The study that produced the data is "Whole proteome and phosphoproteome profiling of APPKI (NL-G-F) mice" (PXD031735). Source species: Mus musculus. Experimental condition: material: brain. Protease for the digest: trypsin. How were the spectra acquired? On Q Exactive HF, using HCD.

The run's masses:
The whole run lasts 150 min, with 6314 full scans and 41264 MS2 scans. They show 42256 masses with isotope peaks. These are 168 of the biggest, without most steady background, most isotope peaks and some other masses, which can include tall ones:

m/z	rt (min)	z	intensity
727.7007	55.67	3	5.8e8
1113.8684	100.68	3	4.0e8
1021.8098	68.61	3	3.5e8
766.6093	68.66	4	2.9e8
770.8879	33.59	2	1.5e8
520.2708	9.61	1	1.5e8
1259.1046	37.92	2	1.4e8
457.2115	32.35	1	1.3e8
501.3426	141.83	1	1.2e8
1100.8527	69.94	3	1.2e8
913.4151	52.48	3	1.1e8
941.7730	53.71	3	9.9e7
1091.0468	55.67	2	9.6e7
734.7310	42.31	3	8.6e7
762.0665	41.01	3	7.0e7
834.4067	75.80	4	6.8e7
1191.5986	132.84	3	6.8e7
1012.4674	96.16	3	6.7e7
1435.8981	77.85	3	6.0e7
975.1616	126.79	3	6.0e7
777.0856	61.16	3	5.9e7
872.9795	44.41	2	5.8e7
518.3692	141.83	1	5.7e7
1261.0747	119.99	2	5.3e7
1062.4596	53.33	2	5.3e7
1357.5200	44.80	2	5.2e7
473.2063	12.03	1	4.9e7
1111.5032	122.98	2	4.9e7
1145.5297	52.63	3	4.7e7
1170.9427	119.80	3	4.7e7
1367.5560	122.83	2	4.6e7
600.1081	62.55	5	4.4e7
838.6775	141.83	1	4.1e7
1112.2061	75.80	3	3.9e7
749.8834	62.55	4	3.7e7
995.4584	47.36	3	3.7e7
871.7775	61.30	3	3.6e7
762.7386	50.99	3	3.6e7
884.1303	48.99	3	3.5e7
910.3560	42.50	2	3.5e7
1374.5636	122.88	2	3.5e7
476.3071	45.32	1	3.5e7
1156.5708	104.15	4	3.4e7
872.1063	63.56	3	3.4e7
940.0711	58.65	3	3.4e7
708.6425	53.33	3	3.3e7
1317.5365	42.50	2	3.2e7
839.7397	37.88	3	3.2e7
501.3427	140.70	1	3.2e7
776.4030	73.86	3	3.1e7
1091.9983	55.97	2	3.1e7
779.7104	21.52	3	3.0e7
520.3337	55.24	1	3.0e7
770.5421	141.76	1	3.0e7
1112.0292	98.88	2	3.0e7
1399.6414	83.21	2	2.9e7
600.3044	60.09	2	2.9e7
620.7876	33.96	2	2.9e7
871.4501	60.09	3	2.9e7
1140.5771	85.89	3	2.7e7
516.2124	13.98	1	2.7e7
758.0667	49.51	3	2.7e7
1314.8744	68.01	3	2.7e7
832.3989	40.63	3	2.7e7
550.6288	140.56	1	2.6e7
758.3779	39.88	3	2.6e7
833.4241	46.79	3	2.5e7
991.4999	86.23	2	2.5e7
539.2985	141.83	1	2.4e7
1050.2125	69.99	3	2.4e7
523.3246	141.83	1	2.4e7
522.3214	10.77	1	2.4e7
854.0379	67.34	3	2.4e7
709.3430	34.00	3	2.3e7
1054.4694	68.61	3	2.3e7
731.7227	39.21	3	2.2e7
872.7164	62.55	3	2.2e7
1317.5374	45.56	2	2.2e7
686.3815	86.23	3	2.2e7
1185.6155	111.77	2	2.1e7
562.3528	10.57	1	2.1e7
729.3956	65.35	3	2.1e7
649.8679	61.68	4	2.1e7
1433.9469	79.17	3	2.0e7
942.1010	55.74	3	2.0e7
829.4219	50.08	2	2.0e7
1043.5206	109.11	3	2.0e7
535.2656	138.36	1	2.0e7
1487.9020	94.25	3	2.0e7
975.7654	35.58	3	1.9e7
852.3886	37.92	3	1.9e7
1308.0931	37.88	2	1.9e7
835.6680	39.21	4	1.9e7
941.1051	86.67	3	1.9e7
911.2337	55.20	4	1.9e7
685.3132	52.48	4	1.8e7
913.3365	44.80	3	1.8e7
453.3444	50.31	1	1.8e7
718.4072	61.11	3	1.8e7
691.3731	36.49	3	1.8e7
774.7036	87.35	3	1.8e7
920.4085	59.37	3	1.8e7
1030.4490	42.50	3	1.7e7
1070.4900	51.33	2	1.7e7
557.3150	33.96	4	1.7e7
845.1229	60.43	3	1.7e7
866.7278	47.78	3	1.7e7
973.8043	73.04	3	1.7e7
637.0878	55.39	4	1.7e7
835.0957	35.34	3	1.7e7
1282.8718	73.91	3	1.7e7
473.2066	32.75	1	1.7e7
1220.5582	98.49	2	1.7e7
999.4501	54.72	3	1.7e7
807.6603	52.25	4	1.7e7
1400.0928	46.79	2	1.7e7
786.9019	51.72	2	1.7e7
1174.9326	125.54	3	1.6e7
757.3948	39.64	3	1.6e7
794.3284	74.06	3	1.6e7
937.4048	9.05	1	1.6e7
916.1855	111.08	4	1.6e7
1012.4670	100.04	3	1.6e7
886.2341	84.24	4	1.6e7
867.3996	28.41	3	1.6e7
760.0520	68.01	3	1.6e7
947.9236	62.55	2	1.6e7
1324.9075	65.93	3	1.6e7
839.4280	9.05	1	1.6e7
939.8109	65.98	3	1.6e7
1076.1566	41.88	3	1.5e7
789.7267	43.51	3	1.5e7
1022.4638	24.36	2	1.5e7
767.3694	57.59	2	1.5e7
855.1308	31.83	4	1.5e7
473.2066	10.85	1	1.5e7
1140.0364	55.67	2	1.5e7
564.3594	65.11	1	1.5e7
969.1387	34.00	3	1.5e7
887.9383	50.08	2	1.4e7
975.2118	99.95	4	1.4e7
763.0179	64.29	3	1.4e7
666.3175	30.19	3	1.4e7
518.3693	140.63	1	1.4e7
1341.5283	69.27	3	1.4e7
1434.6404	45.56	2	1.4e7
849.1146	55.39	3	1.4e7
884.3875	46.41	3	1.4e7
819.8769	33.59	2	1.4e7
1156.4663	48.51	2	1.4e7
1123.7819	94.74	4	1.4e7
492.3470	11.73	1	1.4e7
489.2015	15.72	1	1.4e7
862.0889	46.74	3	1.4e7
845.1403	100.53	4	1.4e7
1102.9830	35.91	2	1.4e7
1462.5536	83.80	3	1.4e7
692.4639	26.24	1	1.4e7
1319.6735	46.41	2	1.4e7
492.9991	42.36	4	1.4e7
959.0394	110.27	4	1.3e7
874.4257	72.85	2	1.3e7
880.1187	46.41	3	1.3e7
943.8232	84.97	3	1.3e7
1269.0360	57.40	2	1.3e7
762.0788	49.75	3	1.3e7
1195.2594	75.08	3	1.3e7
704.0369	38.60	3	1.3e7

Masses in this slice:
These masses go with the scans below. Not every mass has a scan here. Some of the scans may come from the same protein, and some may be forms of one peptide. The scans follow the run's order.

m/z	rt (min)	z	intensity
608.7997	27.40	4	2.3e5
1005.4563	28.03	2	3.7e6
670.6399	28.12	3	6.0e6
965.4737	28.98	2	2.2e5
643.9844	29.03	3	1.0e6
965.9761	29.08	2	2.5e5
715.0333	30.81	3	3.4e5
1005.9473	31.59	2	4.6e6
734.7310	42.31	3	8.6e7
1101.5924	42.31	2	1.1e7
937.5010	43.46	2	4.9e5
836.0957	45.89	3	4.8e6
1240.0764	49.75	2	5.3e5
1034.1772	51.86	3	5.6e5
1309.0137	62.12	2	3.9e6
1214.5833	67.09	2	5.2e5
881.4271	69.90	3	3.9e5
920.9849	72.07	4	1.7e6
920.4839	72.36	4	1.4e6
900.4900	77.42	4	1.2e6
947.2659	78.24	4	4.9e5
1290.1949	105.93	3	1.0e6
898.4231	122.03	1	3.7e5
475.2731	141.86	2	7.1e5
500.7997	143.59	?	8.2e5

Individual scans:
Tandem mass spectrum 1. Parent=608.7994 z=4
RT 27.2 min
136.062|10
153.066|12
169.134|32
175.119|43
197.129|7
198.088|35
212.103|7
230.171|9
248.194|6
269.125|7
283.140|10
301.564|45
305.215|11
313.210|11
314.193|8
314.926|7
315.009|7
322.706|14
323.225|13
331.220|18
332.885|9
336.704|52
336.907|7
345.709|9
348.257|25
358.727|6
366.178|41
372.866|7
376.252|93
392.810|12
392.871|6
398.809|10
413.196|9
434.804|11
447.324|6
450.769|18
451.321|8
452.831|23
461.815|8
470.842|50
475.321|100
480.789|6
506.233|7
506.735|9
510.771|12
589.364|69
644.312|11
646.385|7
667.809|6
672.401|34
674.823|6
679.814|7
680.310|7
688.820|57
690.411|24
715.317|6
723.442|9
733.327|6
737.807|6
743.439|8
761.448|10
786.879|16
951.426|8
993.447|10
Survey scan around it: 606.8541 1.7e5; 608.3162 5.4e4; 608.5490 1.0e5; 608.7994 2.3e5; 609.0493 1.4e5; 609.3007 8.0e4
Identified fragments: y1 +R = 175.119 | y2 +R = 331.220 | y8^2+ = 506.233 | y12^2+ = 737.807 | b1 +[+304.2071]-A = 376.252 | b2 +V = 475.321 | b3 +N = 589.364 | b4 +T = 690.411 | b5 +A = 761.448 | y2-H2O = 313.210 | y2-NH3 = 314.193 | y5-H2O = 644.312 | y8-H2O = 993.447 | y12-H3PO4^2+ = 688.820 | y14-H3PO4^2+ = 786.879 | b4-H2O = 672.401 | b5-H2O = 743.439 | a1 = 348.257 | a2 = 447.324 | int PV-CO = 169.134 | int PV = 197.129 | int PGQ = 283.140 | whole tag = 305.215 | y8^2+ isotope = 506.735
Suggested sequence: [+304.2071]-AVNTAPVPGQT[+79.9663]PHDESDRR at M+1
Match probability: 0.85
Alternative assignments: [+304.2071]-AVNTAPVPGQTPHDES[+79.9663]DRR at M+1 (confidence 0.15)
Protein: Isoform 4 of Synaptotagmin-7 (Syt7, Q9R0N7-4) (or a close relative)

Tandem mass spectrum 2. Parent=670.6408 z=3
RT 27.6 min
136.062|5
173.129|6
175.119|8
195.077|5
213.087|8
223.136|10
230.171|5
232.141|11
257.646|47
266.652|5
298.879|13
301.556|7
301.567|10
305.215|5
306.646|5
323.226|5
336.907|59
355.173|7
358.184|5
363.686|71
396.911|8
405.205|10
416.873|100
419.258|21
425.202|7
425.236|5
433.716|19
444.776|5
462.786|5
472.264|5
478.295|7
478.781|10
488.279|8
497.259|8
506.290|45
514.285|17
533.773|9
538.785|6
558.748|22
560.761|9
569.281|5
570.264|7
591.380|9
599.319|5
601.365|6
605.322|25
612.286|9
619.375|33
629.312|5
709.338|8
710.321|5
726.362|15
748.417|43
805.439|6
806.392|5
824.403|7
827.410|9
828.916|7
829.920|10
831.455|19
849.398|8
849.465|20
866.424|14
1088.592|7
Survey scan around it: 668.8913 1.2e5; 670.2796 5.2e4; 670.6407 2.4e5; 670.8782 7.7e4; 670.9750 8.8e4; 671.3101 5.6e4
Identified fragments: y1 +R = 175.119 | y2 +G = 232.141 | y4^2+ +GR = 223.136 | b1 +[+304.2071]-N = 419.258 | b2 +S = 506.290 | b3 +L = 619.375 | b4 +E = 748.417 | b5 +T = 849.465 | y5-H3PO4 = 514.285 | y5-H3PO4^2+ = 257.646 | y6-H3PO4 = 629.312 | y7-H3PO4 = 726.362 | y7-H3PO4^2+ = 363.686 | b2-H2O = 488.279 | b3-H2O = 601.365 | b5-H2O = 831.455 | b8-H3PO4 = 1088.592 | a2 = 478.295 | a3 = 591.380 | int PD = 213.087 | whole tag = 305.215
Suggested sequence: [+304.2071]-NSLETVGT[+79.9663]PDS[+79.9663]GRGR
Match probability: 0.99
Alternative assignments: -
Protein: Isoform 4 of Synaptotagmin-7 (Syt7, Q9R0N7-4) (or a close relative)

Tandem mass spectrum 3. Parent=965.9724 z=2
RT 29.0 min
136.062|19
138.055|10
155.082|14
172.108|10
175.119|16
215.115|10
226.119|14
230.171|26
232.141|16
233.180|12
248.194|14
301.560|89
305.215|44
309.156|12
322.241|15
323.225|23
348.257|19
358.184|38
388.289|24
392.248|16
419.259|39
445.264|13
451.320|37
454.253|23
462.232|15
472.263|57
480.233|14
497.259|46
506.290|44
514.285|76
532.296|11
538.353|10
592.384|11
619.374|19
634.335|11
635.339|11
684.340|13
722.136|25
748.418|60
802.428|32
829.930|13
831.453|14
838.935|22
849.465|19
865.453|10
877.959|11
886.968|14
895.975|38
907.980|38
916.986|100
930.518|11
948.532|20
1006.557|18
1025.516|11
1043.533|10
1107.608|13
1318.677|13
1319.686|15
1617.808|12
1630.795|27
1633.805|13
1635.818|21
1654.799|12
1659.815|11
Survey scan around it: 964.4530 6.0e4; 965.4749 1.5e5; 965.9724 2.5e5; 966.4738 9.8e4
Identified fragments: y1 +R = 175.119 | y2 +G = 232.141 | y4 +GR = 445.264 | b1 +[+304.2071]-N = 419.259 | b2 +S = 506.290 | b3 +L = 619.374 | b4 +E = 748.418 | b5 +T = 849.465 | b6 +V = 948.532 | b10 = 1318.677 | y2-NH3 = 215.115 | y5-H3PO4 = 514.285 | b5-H2O = 831.453 | b6-H2O = 930.518 | whole tag = 305.215 | b10 isotope = 1319.686
Suggested sequence: [+304.2071]-NSLETVGTPDS[+79.9663]GRGR at M+1
Match probability: 0.98
Alternative assignments: -
Protein: Isoform 4 of Synaptotagmin-7 (Syt7, Q9R0N7-4) (or a close relative)

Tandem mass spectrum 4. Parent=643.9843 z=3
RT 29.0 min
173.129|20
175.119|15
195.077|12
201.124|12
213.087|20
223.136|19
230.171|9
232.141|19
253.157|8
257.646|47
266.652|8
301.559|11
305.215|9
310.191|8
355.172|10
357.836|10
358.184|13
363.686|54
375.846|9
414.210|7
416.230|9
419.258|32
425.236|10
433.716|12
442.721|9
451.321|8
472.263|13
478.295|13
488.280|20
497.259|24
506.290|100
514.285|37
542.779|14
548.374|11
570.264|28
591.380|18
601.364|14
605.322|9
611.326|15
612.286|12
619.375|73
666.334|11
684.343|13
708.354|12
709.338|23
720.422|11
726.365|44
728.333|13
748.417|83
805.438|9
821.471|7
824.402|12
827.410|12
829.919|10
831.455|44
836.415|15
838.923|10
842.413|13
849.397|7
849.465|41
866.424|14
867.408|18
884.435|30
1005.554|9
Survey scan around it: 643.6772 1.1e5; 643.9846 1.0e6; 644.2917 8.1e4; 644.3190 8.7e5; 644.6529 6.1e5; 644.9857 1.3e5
Against scan 2, the neutral mass is about 79.97 Da lighter. Shared peaks include that scan's b1, b2, b3, b4, b5, y1, y2 and y4^2+.
Identified fragments: y1 +R = 175.119 | y2 +G = 232.141 | y4^2+ +GR = 223.136 | b1 +[+304.2071]-N = 419.258 | b2 +S = 506.290 | b3 +L = 619.375 | b4 +E = 748.417 | b5 +T = 849.465 | b7 +VG = 1005.554 | y5-H3PO4 = 514.285 | y5-H3PO4^2+ = 257.646 | y7-H3PO4 = 726.365 | y7-H3PO4^2+ = 363.686 | y8-H3PO4 = 827.410 | y8-H3PO4^2+ = 414.210 | y9-H3PO4 = 884.435 | y9-H3PO4^2+ = 442.721 | y11-H3PO4^2+ = 542.779 | b2-H2O = 488.280 | b3-H2O = 601.364 | b5-H2O = 831.455 | a2 = 478.295 | a3 = 591.380 | a4 = 720.422 | a5 = 821.471 | p-H3PO4^3+ = 611.326 | int SL-CO = 173.129 | int SL = 201.124 | int PD = 213.087 | whole tag = 305.215
Suggested sequence: [+304.2071]-NSLETVGTPDS[+79.9663]GRGR
Match probability: 0.99
Alternative assignments: -
Protein: Isoform 4 of Synaptotagmin-7 (Syt7, Q9R0N7-4) (or a close relative)

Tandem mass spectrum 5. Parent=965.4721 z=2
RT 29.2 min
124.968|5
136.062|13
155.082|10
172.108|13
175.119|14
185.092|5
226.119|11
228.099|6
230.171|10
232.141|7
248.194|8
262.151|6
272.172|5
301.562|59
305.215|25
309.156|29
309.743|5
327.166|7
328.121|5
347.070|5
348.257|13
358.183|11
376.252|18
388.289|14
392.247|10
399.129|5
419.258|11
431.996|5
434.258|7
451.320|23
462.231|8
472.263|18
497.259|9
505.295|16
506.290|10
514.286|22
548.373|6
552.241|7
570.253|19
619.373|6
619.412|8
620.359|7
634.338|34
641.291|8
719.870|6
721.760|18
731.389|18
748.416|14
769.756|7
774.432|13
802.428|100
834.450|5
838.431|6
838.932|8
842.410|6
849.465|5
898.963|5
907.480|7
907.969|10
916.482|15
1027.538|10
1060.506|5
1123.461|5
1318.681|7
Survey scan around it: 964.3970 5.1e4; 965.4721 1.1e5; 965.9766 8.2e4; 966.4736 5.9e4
The same neutral mass as scan 4, at another charge and at about the same time. Recurring here: that scan's b1, b2, b3, b4, b5, y1 and y2.
Identified fragments: y1 +R = 175.119 | y2 +G = 232.141 | b1 +[+304.2071]-N = 419.258 | b2 +S = 506.290 | b3 +L = 619.373 | b4 +E = 748.416 | b5 +T = 849.465 | b10 = 1318.681 | y5-H3PO4 = 514.286 | b4-NH3 = 731.389 | p-H3PO4^2+ = 916.482 | whole tag = 305.215
Suggested sequence: [+304.2071]-NSLETVGTPDS[+79.9663]GRGR
Match probability: 0.99
Alternative assignments: -
Protein: Isoform 4 of Synaptotagmin-7 (Syt7, Q9R0N7-4) (or a close relative)

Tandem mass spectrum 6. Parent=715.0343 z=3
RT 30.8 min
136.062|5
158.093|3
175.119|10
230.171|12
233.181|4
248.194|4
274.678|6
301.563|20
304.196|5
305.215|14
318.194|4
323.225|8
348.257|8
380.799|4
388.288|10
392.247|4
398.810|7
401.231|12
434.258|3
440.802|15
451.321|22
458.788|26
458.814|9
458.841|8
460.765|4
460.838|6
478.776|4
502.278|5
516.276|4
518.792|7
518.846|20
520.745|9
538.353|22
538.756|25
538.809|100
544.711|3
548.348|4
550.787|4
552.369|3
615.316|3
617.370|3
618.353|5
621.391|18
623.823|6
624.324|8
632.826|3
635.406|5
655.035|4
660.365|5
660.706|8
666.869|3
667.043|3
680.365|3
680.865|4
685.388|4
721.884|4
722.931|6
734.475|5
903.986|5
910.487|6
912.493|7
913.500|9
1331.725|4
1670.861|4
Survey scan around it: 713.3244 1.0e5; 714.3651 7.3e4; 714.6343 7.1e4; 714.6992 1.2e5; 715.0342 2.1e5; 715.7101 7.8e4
Identified fragments: y1 +K[+304.2071] = 451.321 | y2 +S = 538.353 | y3 +M[+15.9949] = 685.388 | b1 +[+304.2071]-S = 392.247 | b2 +R = 548.348 | b2^2+ = 274.678 | b3^2+ +S = 318.194 | y3-CH4SO = 621.391 | y4-CH4SO = 734.475 | b3-H2O = 617.370 | b3-NH3 = 618.353 | b5-H3PO4^2+ = 401.231 | b7-H3PO4^2+ = 516.276 | b9-H3PO4^2+ = 623.823 | b10-H3PO4^2+ = 680.365 | whole tag = 305.215 | b9-H3PO4^2+ isotope = 624.324 | b10-H3PO4^2+ isotope = 680.865
Suggested sequence: [+304.2071]-SRSPS[+79.9663]TESQLM[+15.9949]SK[+304.2071] at M+1
Match probability: 0.80
Alternative assignments: another sequence or form (confidence 0.20)
Protein: Beta-adducin (Add2, Q9QYB8), if the peptide is right

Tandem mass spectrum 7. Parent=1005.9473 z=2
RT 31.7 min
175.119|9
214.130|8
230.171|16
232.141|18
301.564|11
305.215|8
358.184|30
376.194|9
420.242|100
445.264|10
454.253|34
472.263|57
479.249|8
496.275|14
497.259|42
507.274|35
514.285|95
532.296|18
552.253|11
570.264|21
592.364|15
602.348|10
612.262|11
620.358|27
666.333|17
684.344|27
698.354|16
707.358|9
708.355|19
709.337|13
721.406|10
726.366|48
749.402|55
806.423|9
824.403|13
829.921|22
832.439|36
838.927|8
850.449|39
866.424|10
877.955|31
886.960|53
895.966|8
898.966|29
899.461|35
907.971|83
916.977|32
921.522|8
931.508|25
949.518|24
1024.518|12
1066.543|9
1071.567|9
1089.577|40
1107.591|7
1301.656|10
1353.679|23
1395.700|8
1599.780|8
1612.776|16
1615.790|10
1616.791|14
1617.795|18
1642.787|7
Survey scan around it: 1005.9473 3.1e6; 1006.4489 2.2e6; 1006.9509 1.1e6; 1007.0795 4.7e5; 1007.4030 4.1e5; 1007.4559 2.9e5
Relative to scan 2, the neutral mass is about 0.98 Da heavier. Recurring here: scan 2's y1 and y2. Shifted by that mass: that scan's b1 to 420.242.
Identified fragments: y1 +R = 175.119 | y2 +G = 232.141 | y4 +GR = 445.264 | y5 +S[+79.9663] = 612.262 | b1 +[+304.2071]-N[+0.9840] = 420.242 | y2-H2O = 214.130 | y5-H3PO4 = 514.285 | y7-H3PO4 = 726.366 | b3-H3PO4 = 602.348 | b5-H3PO4 = 832.439 | b6-H3PO4 = 931.508 | b8-H3PO4 = 1089.577 | b10-H3PO4 = 1301.656 | whole tag = 305.215
Suggested sequence: [+304.2071]-N[+0.9840]S[+79.9663]LETVGTPDS[+79.9663]GRGR
Match probability: 0.70
Alternative assignments: another sequence or form (confidence 0.30)
Protein: Isoform 4 of Synaptotagmin-7 (Syt7, Q9R0N7-4) (or a close relative), if the peptide is right

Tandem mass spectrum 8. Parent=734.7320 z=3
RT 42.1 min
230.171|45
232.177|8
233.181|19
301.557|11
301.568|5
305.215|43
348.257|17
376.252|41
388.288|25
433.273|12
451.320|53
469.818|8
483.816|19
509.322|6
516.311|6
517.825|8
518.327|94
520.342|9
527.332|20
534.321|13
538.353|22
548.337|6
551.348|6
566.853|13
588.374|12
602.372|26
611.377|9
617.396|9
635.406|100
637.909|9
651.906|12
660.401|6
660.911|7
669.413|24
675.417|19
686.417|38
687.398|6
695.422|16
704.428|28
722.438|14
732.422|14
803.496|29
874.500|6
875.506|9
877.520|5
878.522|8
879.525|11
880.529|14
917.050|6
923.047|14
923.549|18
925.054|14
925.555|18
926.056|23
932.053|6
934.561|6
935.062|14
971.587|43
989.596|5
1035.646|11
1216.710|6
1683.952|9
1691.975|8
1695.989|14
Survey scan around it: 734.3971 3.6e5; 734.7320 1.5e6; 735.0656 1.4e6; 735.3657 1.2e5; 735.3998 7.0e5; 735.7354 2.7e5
Identified fragments: y1 +K[+304.2071] = 451.320 | y2 +S = 538.353 | y3 +P = 635.406 | b1 +[+304.2071]-A = 376.252 | b2 +G = 433.273 | b3 +T = 534.321 | b4^2+ +K[+304.2071] = 483.816 | y2-H2O = 520.342 | y3-H2O = 617.396 | y4-H3PO4 = 704.428 | y5-H3PO4 = 803.496 | y7-H3PO4 = 971.587 | b3-H2O = 516.311 | b5-H3PO4 = 1035.646 | b5-H3PO4^2+ = 518.327 | b6-H3PO4^2+ = 566.853 | b7-H3PO4^2+ = 602.372 | b8-H3PO4^2+ = 651.906 | a1 = 348.257 | whole tag = 305.215
Suggested sequence: [+304.2071]-AGTK[+304.2071]S[+79.9663]PAVS[+79.9663]PSK[+304.2071]
Match probability: 0.99
Alternative assignments: -
Protein: Beta-adducin (Add2, Q9QYB8)

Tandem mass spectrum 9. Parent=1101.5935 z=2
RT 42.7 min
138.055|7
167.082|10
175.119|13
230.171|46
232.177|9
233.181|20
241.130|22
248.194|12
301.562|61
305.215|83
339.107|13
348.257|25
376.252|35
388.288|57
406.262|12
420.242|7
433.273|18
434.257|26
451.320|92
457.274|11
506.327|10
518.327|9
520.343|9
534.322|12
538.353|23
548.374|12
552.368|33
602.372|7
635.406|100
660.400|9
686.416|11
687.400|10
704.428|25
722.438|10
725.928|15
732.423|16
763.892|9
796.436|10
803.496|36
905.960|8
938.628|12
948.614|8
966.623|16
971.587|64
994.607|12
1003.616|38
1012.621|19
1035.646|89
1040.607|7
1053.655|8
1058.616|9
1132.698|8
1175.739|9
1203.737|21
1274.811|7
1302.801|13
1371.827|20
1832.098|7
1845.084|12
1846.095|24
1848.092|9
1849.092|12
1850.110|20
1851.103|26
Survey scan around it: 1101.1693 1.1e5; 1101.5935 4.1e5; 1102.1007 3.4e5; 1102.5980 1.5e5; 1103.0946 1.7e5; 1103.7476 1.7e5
The same neutral mass as scan 8, at another charge. Recurring here: that scan's b1, b2, b3, y1, y2 and y3.
Identified fragments: y1 +K[+304.2071] = 451.320 | y2 +S = 538.353 | y3 +P = 635.406 | b1 +[+304.2071]-A = 376.252 | b2 +G = 433.273 | b3 +T = 534.322 | b4 +K[+304.2071] = 966.623 | y2-H2O = 520.343 | y4-H3PO4 = 704.428 | y5-H3PO4 = 803.496 | y7-H3PO4 = 971.587 | b4-H2O = 948.614 | b5-H3PO4 = 1035.646 | b6-H3PO4 = 1132.698 | b7-H3PO4 = 1203.737 | b7-H3PO4^2+ = 602.372 | b8-H3PO4 = 1302.801 | a1 = 348.257 | a3 = 506.327 | a4 = 938.628 | whole tag = 305.215
Suggested sequence: [+304.2071]-AGTK[+304.2071]S[+79.9663]PAVS[+79.9663]PSK[+304.2071]
Match probability: 0.99
Alternative assignments: -
Protein: Beta-adducin (Add2, Q9QYB8)

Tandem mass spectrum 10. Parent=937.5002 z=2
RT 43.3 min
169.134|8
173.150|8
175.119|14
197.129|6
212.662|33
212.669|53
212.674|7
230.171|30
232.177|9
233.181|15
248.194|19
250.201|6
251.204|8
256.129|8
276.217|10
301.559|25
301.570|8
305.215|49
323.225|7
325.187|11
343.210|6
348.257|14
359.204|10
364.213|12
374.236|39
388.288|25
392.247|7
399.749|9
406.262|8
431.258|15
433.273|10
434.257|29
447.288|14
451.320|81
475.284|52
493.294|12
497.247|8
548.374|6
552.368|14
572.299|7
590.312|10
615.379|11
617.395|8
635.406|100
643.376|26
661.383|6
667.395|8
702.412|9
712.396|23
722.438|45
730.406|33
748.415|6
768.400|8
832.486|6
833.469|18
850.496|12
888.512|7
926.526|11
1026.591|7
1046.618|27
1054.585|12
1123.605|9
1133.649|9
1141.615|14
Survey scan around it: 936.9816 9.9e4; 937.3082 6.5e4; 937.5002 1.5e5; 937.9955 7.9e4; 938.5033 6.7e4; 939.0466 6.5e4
Identified fragments: y1 +K[+304.2071] = 451.320 | y3 +PS = 635.406 | y4 +S = 722.438 | y5 +Q = 850.496 | y6^2+ +V = 475.284 | y7 +P = 1046.618 | b1 +[+304.2071]-S = 392.247 | b2 +T = 493.294 | b4 +PA = 661.383 | y3-H2O = 617.395 | y5-H2O = 832.486 | y5-NH3 = 833.469 | b4-H2O = 643.376 | b5-H3PO4 = 730.406 | b7-H3PO4 = 926.526 | b8-H3PO4 = 1054.585 | b9-H3PO4 = 1141.615 | p-H3PO4^2+ = 888.512 | int PV-CO = 169.134 | int PV = 197.129 | int PVQ = 325.187 | whole tag = 305.215
Suggested sequence: [+304.2071]-STPAS[+79.9663]PVQSPSK[+304.2071]
Match probability: 0.80
Alternative assignments: [+304.2071]-ST[+79.9663]PASPVQSPSK[+304.2071] (confidence 0.15)
Protein: Beta-adducin (Add2, Q9QYB8)

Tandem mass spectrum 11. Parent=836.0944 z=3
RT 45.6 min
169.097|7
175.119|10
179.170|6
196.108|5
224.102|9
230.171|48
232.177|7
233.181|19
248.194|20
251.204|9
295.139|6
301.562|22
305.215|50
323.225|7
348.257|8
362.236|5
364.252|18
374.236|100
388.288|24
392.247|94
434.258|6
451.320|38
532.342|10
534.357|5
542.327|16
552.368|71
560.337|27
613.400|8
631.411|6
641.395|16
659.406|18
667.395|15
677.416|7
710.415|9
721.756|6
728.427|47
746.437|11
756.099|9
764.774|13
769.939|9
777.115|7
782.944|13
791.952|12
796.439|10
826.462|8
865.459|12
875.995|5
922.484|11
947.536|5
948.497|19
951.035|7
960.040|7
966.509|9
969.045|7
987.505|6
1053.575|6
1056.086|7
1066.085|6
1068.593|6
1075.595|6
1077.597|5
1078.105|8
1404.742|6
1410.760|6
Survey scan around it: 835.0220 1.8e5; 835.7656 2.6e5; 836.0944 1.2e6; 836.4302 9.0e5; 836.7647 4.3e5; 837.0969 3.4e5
Identified fragments: y1 +K[+304.2071] = 451.320 | y2 +T = 552.368 | y3 +D = 667.395 | y4 +E = 796.439 | b1 +[+304.2071]-S = 392.247 | b3 +PA = 560.337 | b4 +V = 659.406 | y2-H2O = 534.357 | y5-H3PO4 = 865.459 | y6-H3PO4 = 966.509 | y9-H3PO4^2+ = 791.952 | b3-H2O = 542.327 | b4-H2O = 641.395 | b5-H3PO4 = 728.427 | a1 = 364.252 | a3 = 532.342 | a4 = 631.411 | int PA = 169.097 | whole tag = 305.215
Suggested sequence: [+304.2071]-SPAVS[+79.9663]PSK[+304.2071]TS[+79.9663]EDTK[+304.2071]
Match probability: 0.80
Alternative assignments: [+304.2071]-SPAVSPS[+79.9663]K[+304.2071]TS[+79.9663]EDTK[+304.2071] (confidence 0.10); [+304.2071]-SPAVS[+79.9663]PSK[+304.2071]T[+79.9663]SEDTK[+304.2071] (confidence 0.05)
Protein: Beta-adducin (Add2, Q9QYB8)

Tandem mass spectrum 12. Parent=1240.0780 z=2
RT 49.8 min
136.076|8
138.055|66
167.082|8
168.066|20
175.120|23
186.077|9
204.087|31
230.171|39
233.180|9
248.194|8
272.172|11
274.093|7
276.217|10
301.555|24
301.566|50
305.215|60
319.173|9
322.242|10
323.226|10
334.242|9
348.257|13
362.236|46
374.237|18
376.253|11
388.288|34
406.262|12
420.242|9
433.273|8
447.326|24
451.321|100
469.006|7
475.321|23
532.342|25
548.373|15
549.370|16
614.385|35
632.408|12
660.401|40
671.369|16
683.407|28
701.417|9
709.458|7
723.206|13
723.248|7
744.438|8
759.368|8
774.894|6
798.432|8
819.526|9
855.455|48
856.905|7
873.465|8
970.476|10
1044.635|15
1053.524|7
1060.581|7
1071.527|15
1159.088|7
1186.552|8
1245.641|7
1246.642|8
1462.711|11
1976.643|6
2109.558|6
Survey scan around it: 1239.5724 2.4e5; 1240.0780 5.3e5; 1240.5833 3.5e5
Identified fragments: y1 +K[+304.2071] = 451.321 | y2 +Y = 614.385 | b1 +[+304.2071]-G = 362.236 | b2 +L = 475.321 | b3 +G = 532.342 | b4 +Q = 660.401 | y3-H3PO4 = 683.407 | y4-H3PO4 = 798.432 | y5-H3PO4 = 855.455 | y6-H3PO4 = 970.476 | y7-H3PO4 = 1071.527 | y8-H3PO4 = 1186.552 | b10-CH4SO = 1245.641 | a1 = 334.242 | a2 = 447.326 | a4 = 632.408 | imm Y = 136.076 | whole tag = 305.215 | b10-CH4SO isotope = 1246.642
Suggested sequence: [+304.2071]-GLGQM[+15.9949]TTNADTDGDS[+79.9663]YK[+304.2071] at M+1
Match probability: 0.75
Alternative assignments: [+304.2071]-GLGQM[+15.9949]TTNADT[+79.9663]DGDSYK[+304.2071] at M+1 (confidence 0.10)
Protein: Beta-adducin (Add2, Q9QYB8)

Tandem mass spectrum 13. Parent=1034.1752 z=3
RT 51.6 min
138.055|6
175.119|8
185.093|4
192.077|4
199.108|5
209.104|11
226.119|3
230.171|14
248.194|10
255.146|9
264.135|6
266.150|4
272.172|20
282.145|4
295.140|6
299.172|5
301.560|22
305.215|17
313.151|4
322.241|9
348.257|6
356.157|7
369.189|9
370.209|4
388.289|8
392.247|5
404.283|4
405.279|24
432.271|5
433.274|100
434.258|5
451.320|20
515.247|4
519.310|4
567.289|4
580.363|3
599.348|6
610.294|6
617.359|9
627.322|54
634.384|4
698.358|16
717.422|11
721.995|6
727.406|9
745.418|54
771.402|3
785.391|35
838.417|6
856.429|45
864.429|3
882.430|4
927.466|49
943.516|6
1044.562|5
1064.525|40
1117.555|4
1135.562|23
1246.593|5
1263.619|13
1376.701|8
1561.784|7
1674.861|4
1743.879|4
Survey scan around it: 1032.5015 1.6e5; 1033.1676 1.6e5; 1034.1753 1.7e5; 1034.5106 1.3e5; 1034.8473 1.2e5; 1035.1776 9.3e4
Identified fragments: y1 +R = 175.119 | y2 +P = 272.172 | y6 = 627.322 | y7 +A = 698.358 | y8 +S = 785.391 | y9 +A = 856.429 | y10 +A = 927.466 | y11 +H = 1064.525 | y12 +A = 1135.562 | y13 +Q = 1263.619 | y14 +L = 1376.701 | y16 +GQ = 1561.784 | y17 +L = 1674.861 | b1 +[+304.2071]-Q = 433.274 | b3 +PS = 617.359 | b4 +Q = 745.418 | b6 +PT = 943.516 | b7 +T = 1044.562 | y2-NH3 = 255.146 | y3-NH3 = 369.189 | y6-NH3 = 610.294 | y9-H2O = 838.417 | y12-H2O = 1117.555 | y13-NH3 = 1246.593 | y18-H3PO4 = 1743.879 | b3-H2O = 599.348 | b4-H2O = 727.406 | a1 = 405.279 | a4 = 717.422 | int PS = 185.093 | int PT = 199.108 | int AH = 209.104 | int QP = 226.119 | int PSQ-H2O = 295.140 | int LGQ = 299.172 | int PSQ = 313.151 | int PGSN = 356.157 | int QLQ = 370.209 | int PTTSQ = 515.247 | whole tag = 305.215
Suggested sequence: [+304.2071]-QPSQPTTSQS[+79.9663]LGQLQAHAASAPGSNPR
Match probability: 0.50
Alternative assignments: [+304.2071]-QPSQPTTS[+79.9663]QSLGQLQAHAASAPGSNPR (confidence 0.45)
Protein: Isoform 4 of Synaptotagmin-7 (Syt7, Q9R0N7-4) (or a close relative)

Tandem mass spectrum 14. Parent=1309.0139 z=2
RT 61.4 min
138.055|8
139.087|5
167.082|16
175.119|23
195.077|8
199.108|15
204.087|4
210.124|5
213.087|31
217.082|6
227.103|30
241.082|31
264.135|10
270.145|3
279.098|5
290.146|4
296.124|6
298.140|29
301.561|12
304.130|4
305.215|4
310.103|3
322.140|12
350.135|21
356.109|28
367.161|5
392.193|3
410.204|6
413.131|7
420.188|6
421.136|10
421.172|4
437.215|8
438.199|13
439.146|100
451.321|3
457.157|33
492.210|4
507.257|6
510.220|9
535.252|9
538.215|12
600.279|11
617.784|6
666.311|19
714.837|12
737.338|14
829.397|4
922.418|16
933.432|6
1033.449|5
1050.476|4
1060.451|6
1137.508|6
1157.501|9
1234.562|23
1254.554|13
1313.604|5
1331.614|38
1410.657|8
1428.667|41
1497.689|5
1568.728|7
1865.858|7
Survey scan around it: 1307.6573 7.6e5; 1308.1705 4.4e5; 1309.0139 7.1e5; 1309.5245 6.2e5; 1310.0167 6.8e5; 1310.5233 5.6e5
Identified fragments: y1 +R = 175.119 | y2 +D = 290.146 | y3 +F = 437.215 | y4 +Y = 600.279 | y5 +H = 737.338 | y7 +GQ = 922.418 | y8 +Q = 1050.476 | y9 +S = 1137.508 | y10 +P = 1234.562 | y11 +P = 1331.614 | y11^2+ = 666.311 | y12 +P = 1428.667 | y12^2+ = 714.837 | y3-NH3 = 420.188 | y8-NH3 = 1033.449 | y11-H2O = 1313.604 | y12-H2O = 1410.657 | y13-H3PO4 = 1497.689 | y14-H3PO4 = 1568.728 | y17-H3PO4 = 1865.858 | y17-H3PO4^2+ = 933.432 | b2-H3PO4 = 241.082 | b3-H3PO4 = 356.109 | b4-H3PO4 = 457.157 | int PE-CO = 199.108 | int DT = 217.082 | int PE = 227.103 | int PEA = 298.140 | int PPSQ = 410.204 | int PPPSQ = 507.257
Suggested sequence: [+42.0106]-S[+79.9663]EDTVPEAAS[+79.9663]PPPSQGQHYFDR
Match probability: 0.85
Alternative assignments: [+42.0106]-SEDT[+79.9663]VPEAAS[+79.9663]PPPSQGQHYFDR (confidence 0.10)
Protein: Beta-adducin (Add2, Q9QYB8)

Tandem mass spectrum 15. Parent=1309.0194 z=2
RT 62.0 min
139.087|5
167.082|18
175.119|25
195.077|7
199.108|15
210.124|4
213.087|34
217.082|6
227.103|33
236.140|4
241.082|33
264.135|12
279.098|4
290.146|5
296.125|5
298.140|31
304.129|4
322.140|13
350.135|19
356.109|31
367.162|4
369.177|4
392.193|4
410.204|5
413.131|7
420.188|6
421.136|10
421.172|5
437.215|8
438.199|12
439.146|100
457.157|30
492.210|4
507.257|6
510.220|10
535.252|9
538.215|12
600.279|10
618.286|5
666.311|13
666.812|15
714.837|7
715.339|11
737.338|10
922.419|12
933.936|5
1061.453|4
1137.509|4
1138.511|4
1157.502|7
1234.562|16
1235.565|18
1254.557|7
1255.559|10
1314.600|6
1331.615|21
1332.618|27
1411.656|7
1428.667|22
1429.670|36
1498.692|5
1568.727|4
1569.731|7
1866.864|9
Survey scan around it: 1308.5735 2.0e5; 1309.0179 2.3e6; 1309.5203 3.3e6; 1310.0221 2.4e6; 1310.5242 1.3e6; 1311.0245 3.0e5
Same precursor as scan 14. Shared peaks include scan 14's y5, y7, y9, y10, y11, y11^2+, y12 and y12^2+.
Identified fragments: y1 +R = 175.119 | y2 +D = 290.146 | y3 +F = 437.215 | y4 +Y = 600.279 | y5 +H = 737.338 | y7 +GQ = 922.419 | y9 +SQ = 1137.509 | y10 +P = 1234.562 | y11 +P = 1331.615 | y11^2+ = 666.311 | y12 +P = 1428.667 | y12^2+ = 714.837 | y3-NH3 = 420.188 | y11-NH3 = 1314.600 | y14-H3PO4 = 1568.727 | b2-H3PO4 = 241.082 | b3-H3PO4 = 356.109 | b4-H3PO4 = 457.157 | int PEA = 298.140 | int PEAA = 369.177 | int PPSQ = 410.204 | int PPPSQ = 507.257 | y11^2+ isotope = 666.812 | y12^2+ isotope = 715.339 | y9 isotope = 1138.511 | y10 isotope = 1235.565 | y11 isotope = 1332.618 | y12 isotope = 1429.670 | y14-H3PO4 isotope = 1569.731
Suggested sequence: [+42.0106]-S[+79.9663]EDTVPEAAS[+79.9663]PPPSQGQHYFDR
Match probability: 0.95
Alternative assignments: -
Protein: Beta-adducin (Add2, Q9QYB8)

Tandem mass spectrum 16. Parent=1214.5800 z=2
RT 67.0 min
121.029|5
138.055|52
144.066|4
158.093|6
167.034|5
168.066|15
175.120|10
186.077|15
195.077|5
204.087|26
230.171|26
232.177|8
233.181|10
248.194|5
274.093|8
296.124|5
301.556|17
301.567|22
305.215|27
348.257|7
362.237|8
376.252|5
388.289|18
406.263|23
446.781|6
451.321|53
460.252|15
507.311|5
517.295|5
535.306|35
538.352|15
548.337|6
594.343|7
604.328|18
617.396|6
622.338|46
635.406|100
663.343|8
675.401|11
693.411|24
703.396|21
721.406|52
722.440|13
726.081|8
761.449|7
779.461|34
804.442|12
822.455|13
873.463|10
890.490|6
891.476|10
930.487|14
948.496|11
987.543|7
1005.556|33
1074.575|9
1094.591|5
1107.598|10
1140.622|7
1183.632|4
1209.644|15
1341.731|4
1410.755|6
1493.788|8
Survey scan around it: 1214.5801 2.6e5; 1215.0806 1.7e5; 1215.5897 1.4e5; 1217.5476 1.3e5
Identified fragments: y1 +K[+304.2071] = 451.321 | y2 +S = 538.352 | y3 +P = 635.406 | y4 +S = 722.440 | y5 +G = 779.461 | y7 +PE = 1005.556 | b1 +[+304.2071]-T = 406.263 | b2 +E = 535.306 | b3 +S = 622.338 | b4 +V = 721.406 | b5 +T = 822.455 | y3-H2O = 617.396 | y5-H2O = 761.449 | y6-H2O = 890.490 | y7-H2O = 987.543 | y8-H3PO4 = 1074.575 | y11-H3PO4 = 1341.731 | b2-H2O = 517.295 | b3-H2O = 604.328 | b4-H2O = 703.396 | b5-H2O = 804.442 | b6-H3PO4 = 891.476 | b7-H3PO4 = 948.496 | a2 = 507.311 | a3 = 594.343 | a4 = 693.411 | whole tag = 305.215
Suggested sequence: [+304.2071]-TESVTS[+79.9663]GPLS[+79.9663]PEGSPSK[+304.2071]
Match probability: 0.99
Alternative assignments: -
Protein: Beta-adducin (Add2, Q9QYB8)

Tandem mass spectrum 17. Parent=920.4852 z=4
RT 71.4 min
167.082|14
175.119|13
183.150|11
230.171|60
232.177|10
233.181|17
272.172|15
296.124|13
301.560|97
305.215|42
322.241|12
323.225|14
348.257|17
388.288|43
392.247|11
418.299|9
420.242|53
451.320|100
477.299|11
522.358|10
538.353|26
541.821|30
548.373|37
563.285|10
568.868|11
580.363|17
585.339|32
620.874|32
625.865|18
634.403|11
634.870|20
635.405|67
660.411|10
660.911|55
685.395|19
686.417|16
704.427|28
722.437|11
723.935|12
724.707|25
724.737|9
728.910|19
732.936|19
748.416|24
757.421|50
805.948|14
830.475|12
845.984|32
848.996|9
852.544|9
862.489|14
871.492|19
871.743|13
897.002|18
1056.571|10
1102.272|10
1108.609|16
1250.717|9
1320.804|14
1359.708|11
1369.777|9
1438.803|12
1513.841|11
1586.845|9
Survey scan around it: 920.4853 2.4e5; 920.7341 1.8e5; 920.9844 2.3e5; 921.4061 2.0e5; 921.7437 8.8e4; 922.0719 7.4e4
Compared with scan 16, the neutral mass is about 1250.77 Da heavier. Shared peaks include scan 16's y1, y2 and y3.
Identified fragments: y1 +K[+304.2071] = 451.320 | y2 +S = 538.353 | y3 +P = 635.405 | b1 +[+304.2071]-D = 420.242 | b2 +K[+304.2071] = 852.544 | b3^2+ +T = 477.299 | b4^2+ +E = 541.821 | b5^2+ +S = 585.339 | b6^2+ +V = 634.870 | b7 +T = 1369.777 | b7^2+ = 685.395 | b8^2+ +S = 728.910 | b9 +G = 1513.841 | b9^2+ = 757.421 | b10^2+ +P = 805.948 | b11^2+ +L = 862.489 | y4-H3PO4 = 704.427 | y5-H3PO4^2+ = 568.868 | y7-H3PO4 = 1320.804 | y7-H3PO4^2+ = 660.911 | y9-H3PO4^2+ = 732.936 | y11-H3PO4^2+ = 845.984 | b6-H2O = 1250.717 | b6-H2O^2+ = 625.865 | b8-H2O = 1438.803 | b9-H2O^2+ = 748.416 | b12-H3PO4^2+ = 897.002 | a1 = 392.247 | whole tag = 305.215
Suggested sequence: [+304.2071]-DK[+304.2071]TESVTSGPLS[+79.9663]PEGSPSK[+304.2071]S[+79.9663]PSK[+304.2071]
Match probability: 0.80
Alternative assignments: [+304.2071]-DK[+304.2071]TESVTSGPLS[+79.9663]PEGSPS[+79.9663]K[+304.2071]SPSK[+304.2071] (confidence 0.15)
Protein: Beta-adducin (Add2, Q9QYB8)

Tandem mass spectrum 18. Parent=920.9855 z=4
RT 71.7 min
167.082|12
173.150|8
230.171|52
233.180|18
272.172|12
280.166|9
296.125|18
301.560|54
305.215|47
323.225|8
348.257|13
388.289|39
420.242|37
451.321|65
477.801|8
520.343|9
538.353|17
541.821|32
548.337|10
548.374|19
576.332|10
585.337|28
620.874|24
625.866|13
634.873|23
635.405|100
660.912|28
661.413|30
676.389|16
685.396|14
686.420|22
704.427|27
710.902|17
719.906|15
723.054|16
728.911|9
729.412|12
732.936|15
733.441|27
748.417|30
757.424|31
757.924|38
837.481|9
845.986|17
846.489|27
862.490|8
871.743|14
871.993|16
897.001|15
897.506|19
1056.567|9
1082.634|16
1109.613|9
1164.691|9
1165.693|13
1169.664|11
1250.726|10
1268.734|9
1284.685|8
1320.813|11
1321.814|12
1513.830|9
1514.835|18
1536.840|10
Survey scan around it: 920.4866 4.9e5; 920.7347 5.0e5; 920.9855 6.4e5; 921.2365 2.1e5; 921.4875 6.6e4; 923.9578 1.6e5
Identified fragments: y1 +K[+304.2071] = 451.321 | y2 +S = 538.353 | y3 +P = 635.405 | b1 +[+304.2071]-D = 420.242 | b4 +K[+304.2071]TE = 1082.634 | b4^2+ = 541.821 | b5 +S = 1169.664 | b5^2+ = 585.337 | b6 +V = 1268.734 | b6^2+ = 634.873 | b7^2+ +T = 685.396 | b8^2+ +S = 728.911 | b9 +G = 1513.830 | b9^2+ = 757.424 | b11^2+ +PL = 862.490 | y2-H2O = 520.343 | y4-H3PO4 = 704.427 | y7-H3PO4 = 1320.813 | y7-H3PO4^2+ = 660.912 | y9-H3PO4^2+ = 732.936 | y11-H3PO4^2+ = 845.986 | b5-H2O^2+ = 576.332 | b6-H2O = 1250.726 | b6-H2O^2+ = 625.866 | b7-H2O^2+ = 676.389 | b8-H2O^2+ = 719.906 | b9-H2O^2+ = 748.417 | b12-H3PO4^2+ = 897.001 | whole tag = 305.215 | y7-H3PO4^2+ isotope = 661.413 | b8^2+ isotope = 729.412 | y9-H3PO4^2+ isotope = 733.441 | b9^2+ isotope = 757.924 | y11-H3PO4^2+ isotope = 846.489 | b12-H3PO4^2+ isotope = 897.506 | y7-H3PO4 isotope = 1321.814 | b9 isotope = 1514.835
Suggested sequence: [+304.2071]-DK[+304.2071]TESVTSGPLS[+79.9663]PEGSPSK[+304.2071]S[+79.9663]PSK[+304.2071] at M+2
Match probability: 0.95
Alternative assignments: -
Protein: Beta-adducin (Add2, Q9QYB8)

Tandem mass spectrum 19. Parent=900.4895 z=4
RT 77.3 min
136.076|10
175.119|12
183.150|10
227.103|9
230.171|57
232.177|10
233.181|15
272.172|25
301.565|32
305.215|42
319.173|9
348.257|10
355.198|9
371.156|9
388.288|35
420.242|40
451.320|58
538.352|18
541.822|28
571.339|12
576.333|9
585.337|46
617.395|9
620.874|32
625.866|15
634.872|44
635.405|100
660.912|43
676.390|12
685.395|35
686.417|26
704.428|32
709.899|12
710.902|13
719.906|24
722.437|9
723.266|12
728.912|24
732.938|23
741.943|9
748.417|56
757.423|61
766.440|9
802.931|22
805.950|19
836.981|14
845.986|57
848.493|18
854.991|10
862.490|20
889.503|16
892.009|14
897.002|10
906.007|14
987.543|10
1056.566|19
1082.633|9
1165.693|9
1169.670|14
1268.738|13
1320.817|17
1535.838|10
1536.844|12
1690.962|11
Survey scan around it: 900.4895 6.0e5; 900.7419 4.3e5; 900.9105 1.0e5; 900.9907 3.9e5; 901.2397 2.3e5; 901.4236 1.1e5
Compared with scan 16, this peptide measures about 1170.78 Da heavier. Shared peaks include that scan's y1, y2 and y3.
Identified fragments: y1 +K[+304.2071] = 451.320 | y2 +S = 538.352 | y3 +P = 635.405 | y7^2+ = 709.899 | b1 +[+304.2071]-D = 420.242 | b4 +K[+304.2071]TE = 1082.633 | b4^2+ = 541.822 | b5 +S = 1169.670 | b5^2+ = 585.337 | b6 +V = 1268.738 | b6^2+ = 634.872 | b7^2+ +T = 685.395 | b8^2+ +S = 728.912 | b9^2+ +G = 757.423 | b10^2+ +P = 805.950 | b11^2+ +L = 862.490 | b12^2+ +S = 906.007 | y3-H2O = 617.395 | y4-H3PO4 = 704.428 | y7-H3PO4 = 1320.817 | y7-H3PO4^2+ = 660.912 | y9-H3PO4^2+ = 732.938 | y11-H3PO4 = 1690.962 | y11-H3PO4^2+ = 845.986 | y12-H3PO4^2+ = 889.503 | b5-H2O^2+ = 576.333 | b6-H2O^2+ = 625.866 | b7-H2O^2+ = 676.390 | b8-H2O^2+ = 719.906 | b9-H2O^2+ = 748.417 | b12-H2O^2+ = 897.002 | int PE = 227.103 | int SGPL = 355.198 | int SPEG = 371.156 | whole tag = 305.215
Suggested sequence: [+304.2071]-DK[+304.2071]TESVTSGPLSPEGSPSK[+304.2071]S[+79.9663]PSK[+304.2071]
Match probability: 0.50
Alternative assignments: [+304.2071]-DK[+304.2071]TESVTSGPLSPEGSPS[+79.9663]K[+304.2071]SPSK[+304.2071] (confidence 0.45)
Protein: Beta-adducin (Add2, Q9QYB8)

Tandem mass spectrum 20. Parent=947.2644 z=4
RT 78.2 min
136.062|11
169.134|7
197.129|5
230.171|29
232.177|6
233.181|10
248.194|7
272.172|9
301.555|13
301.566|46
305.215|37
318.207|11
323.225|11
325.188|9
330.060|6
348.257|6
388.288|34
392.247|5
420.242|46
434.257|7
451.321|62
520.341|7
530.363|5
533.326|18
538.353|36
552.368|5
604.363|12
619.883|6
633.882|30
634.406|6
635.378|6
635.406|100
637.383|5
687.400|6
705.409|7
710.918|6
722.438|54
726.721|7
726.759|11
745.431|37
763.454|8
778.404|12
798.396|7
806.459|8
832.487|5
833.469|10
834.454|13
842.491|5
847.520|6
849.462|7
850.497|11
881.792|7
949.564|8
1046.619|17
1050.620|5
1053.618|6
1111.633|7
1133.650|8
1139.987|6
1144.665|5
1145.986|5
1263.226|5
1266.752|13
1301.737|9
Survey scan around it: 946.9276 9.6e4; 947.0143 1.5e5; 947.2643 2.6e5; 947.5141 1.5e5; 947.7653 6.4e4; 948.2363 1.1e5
Identified fragments: y1 +K[+304.2071] = 451.321 | y2 +S = 538.353 | y3 +P = 635.406 | y3^2+ = 318.207 | y4 +S = 722.438 | y5 +Q = 850.497 | y6 +V = 949.564 | y7 +P = 1046.619 | y8 +S = 1133.650 | y10 +PA = 1301.737 | b1 +[+304.2071]-D = 420.242 | b2 +I = 533.326 | b3 +A = 604.363 | b4 +T = 705.409 | b5 +E = 834.454 | b6 +K[+304.2071] = 1266.752 | b6^2+ = 633.882 | b8^2+ +PG = 710.918 | y2-H2O = 520.341 | y5-H2O = 832.487 | y5-NH3 = 833.469 | y15-H3PO4^2+ = 1050.620 | b4-H2O = 687.400 | b9-H3PO4^2+ = 745.431 | a1 = 392.247 | a5 = 806.459 | int PV-CO = 169.134 | int PV = 197.129 | int PVQ = 325.188 | int K[+304.2071]P = 530.363 | whole tag = 305.215
Suggested sequence: [+304.2071]-DIATEK[+304.2071]PGS[+79.9663]PVK[+304.2071]ST[+79.9663]PASPVQSPSK[+304.2071] at M+1
Match probability: 0.70
Alternative assignments: [+304.2071]-DIATEK[+304.2071]PGS[+79.9663]PVK[+304.2071]S[+79.9663]TPASPVQSPSK[+304.2071] at M+1 (confidence 0.30)
Protein: Beta-adducin (Add2, Q9QYB8)

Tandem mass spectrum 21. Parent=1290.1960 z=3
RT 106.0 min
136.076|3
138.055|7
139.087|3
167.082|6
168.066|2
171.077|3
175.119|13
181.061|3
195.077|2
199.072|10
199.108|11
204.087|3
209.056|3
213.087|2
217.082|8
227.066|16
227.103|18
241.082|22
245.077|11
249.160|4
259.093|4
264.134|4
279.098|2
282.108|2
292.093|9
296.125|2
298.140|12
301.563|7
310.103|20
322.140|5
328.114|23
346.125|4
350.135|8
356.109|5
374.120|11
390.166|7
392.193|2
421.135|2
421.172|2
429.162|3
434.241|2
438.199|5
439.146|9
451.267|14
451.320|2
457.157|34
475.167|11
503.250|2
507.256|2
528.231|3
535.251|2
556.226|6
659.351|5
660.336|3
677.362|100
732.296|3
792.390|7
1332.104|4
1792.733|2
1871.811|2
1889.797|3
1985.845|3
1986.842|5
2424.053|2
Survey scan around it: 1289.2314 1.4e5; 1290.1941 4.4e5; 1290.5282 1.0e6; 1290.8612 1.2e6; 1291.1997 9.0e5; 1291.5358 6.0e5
Identified fragments: y1 +R = 175.119 | y3 +YL = 451.267 | y5 +PE = 677.362 | y6 +D = 792.390 | b2 +[+42.0106]-SE = 259.093 | b3 +D = 374.120 | b4 +T = 475.167 | y3-NH3 = 434.241 | y5-H2O = 659.351 | y5-NH3 = 660.336 | b2-H2O = 241.082 | b3-H2O = 356.109 | b4-H2O = 457.157 | b5-H2O = 556.226 | a3 = 346.125 | int DT-H2O = 199.072 | int PE-CO = 199.108 | int DP = 213.087 | int DT = 217.082 | int ED-H2O = 227.066 | int PE = 227.103 | int ED = 245.077 | int PEA = 298.140 | int DDP = 328.114 | int PEY = 390.166 | int PEYL = 503.250 | int PPPSQ = 507.256 | imm Y = 136.076
Suggested sequence: [+42.0106]-SEDTVPEAAS[+79.9663]PPPSQGQHYFDRFS[+79.9663]EDDPEYLR
Match probability: 0.20
Alternative assignments: [+42.0106]-SEDTVPEAAS[+79.9663]PPPS[+79.9663]QGQHYFDRFSEDDPEYLR (confidence 0.15); [+42.0106]-SEDTVPEAAS[+79.9663]PPPSQGQHY[+79.9663]FDRFSEDDPEYLR (confidence 0.10); [+42.0106]-SEDTVPEAASPPPS[+79.9663]QGQHYFDRFS[+79.9663]EDDPEYLR (confidence 0.05); another sequence or form (confidence 0.50)
Protein: Beta-adducin (Add2, Q9QYB8), if the peptide is right

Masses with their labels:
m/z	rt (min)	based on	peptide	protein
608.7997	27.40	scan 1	[+304.2071]-AVNTAPVPGQT[+79.9663]PHDESDRR at M+1 (site uncertain)	Syt7 (or a close relative)
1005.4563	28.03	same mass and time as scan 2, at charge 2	[+304.2071]-NSLETVGT[+79.9663]PDS[+79.9663]GRGR	Syt7 (or a close relative)
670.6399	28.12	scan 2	[+304.2071]-NSLETVGT[+79.9663]PDS[+79.9663]GRGR	Syt7 (or a close relative)
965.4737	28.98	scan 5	[+304.2071]-NSLETVGTPDS[+79.9663]GRGR	Syt7 (or a close relative)
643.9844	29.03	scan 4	[+304.2071]-NSLETVGTPDS[+79.9663]GRGR	Syt7 (or a close relative)
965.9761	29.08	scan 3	[+304.2071]-NSLETVGTPDS[+79.9663]GRGR at M+1	Syt7 (or a close relative)
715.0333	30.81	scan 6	[+304.2071]-SRSPS[+79.9663]TESQLM[+15.9949]SK[+304.2071] at M+1 (uncertain)	Add2, if the peptide is right
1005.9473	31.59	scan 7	[+304.2071]-N[+0.9840]S[+79.9663]LETVGTPDS[+79.9663]GRGR (uncertain)	Syt7 (or a close relative), if the peptide is right
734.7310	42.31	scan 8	[+304.2071]-AGTK[+304.2071]S[+79.9663]PAVS[+79.9663]PSK[+304.2071]	Add2
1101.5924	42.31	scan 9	[+304.2071]-AGTK[+304.2071]S[+79.9663]PAVS[+79.9663]PSK[+304.2071]	Add2
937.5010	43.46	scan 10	[+304.2071]-STPAS[+79.9663]PVQSPSK[+304.2071] (site uncertain)	Add2
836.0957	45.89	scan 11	[+304.2071]-SPAVS[+79.9663]PSK[+304.2071]TS[+79.9663]EDTK[+304.2071] (site uncertain)	Add2
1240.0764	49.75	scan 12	[+304.2071]-GLGQM[+15.9949]TTNADTDGDS[+79.9663]YK[+304.2071] at M+1 (site uncertain)	Add2
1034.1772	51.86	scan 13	[+304.2071]-QPSQPTTSQS[+79.9663]LGQLQAHAASAPGSNPR (site uncertain)	Syt7 (or a close relative)
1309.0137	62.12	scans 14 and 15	[+42.0106]-S[+79.9663]EDTVPEAAS[+79.9663]PPPSQGQHYFDR	Add2
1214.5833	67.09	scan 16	[+304.2071]-TESVTS[+79.9663]GPLS[+79.9663]PEGSPSK[+304.2071]	Add2
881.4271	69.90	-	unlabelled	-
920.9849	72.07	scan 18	[+304.2071]-DK[+304.2071]TESVTSGPLS[+79.9663]PEGSPSK[+304.2071]S[+79.9663]PSK[+304.2071] at M+2	Add2
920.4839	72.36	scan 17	[+304.2071]-DK[+304.2071]TESVTSGPLS[+79.9663]PEGSPSK[+304.2071]S[+79.9663]PSK[+304.2071] (site uncertain)	Add2
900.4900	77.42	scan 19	[+304.2071]-DK[+304.2071]TESVTSGPLSPEGSPSK[+304.2071]S[+79.9663]PSK[+304.2071] (site uncertain)	Add2
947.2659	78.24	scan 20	[+304.2071]-DIATEK[+304.2071]PGS[+79.9663]PVK[+304.2071]ST[+79.9663]PASPVQSPSK[+304.2071] at M+1 (site uncertain)	Add2
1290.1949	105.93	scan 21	[+42.0106]-SEDTVPEAAS[+79.9663]PPPSQGQHYFDRFS[+79.9663]EDDPEYLR (only a guess)	Add2, if the peptide is right
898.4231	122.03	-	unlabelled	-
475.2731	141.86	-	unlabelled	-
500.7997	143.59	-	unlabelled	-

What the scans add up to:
- Scans 1, 2, 3, 4, 5 and 13: 3 peptides of Isoform 4 of Synaptotagmin-7 (Syt7, Q9R0N7-4). These scans cover residues 51-65, 120-146 and 243-261 of its 567 residues. Each could also come from a close relative. Scan 7 may belong here too.
- Scans 8, 9, 10, 11, 12, 14, 15, 16, 17, 18, 19 and 20: 8 peptides of Beta-adducin (Add2, Q9QYB8). These scans cover residues 2-23, 586-627 and 664-703 of its 725 residues. Scans 6 and 21 may belong here too.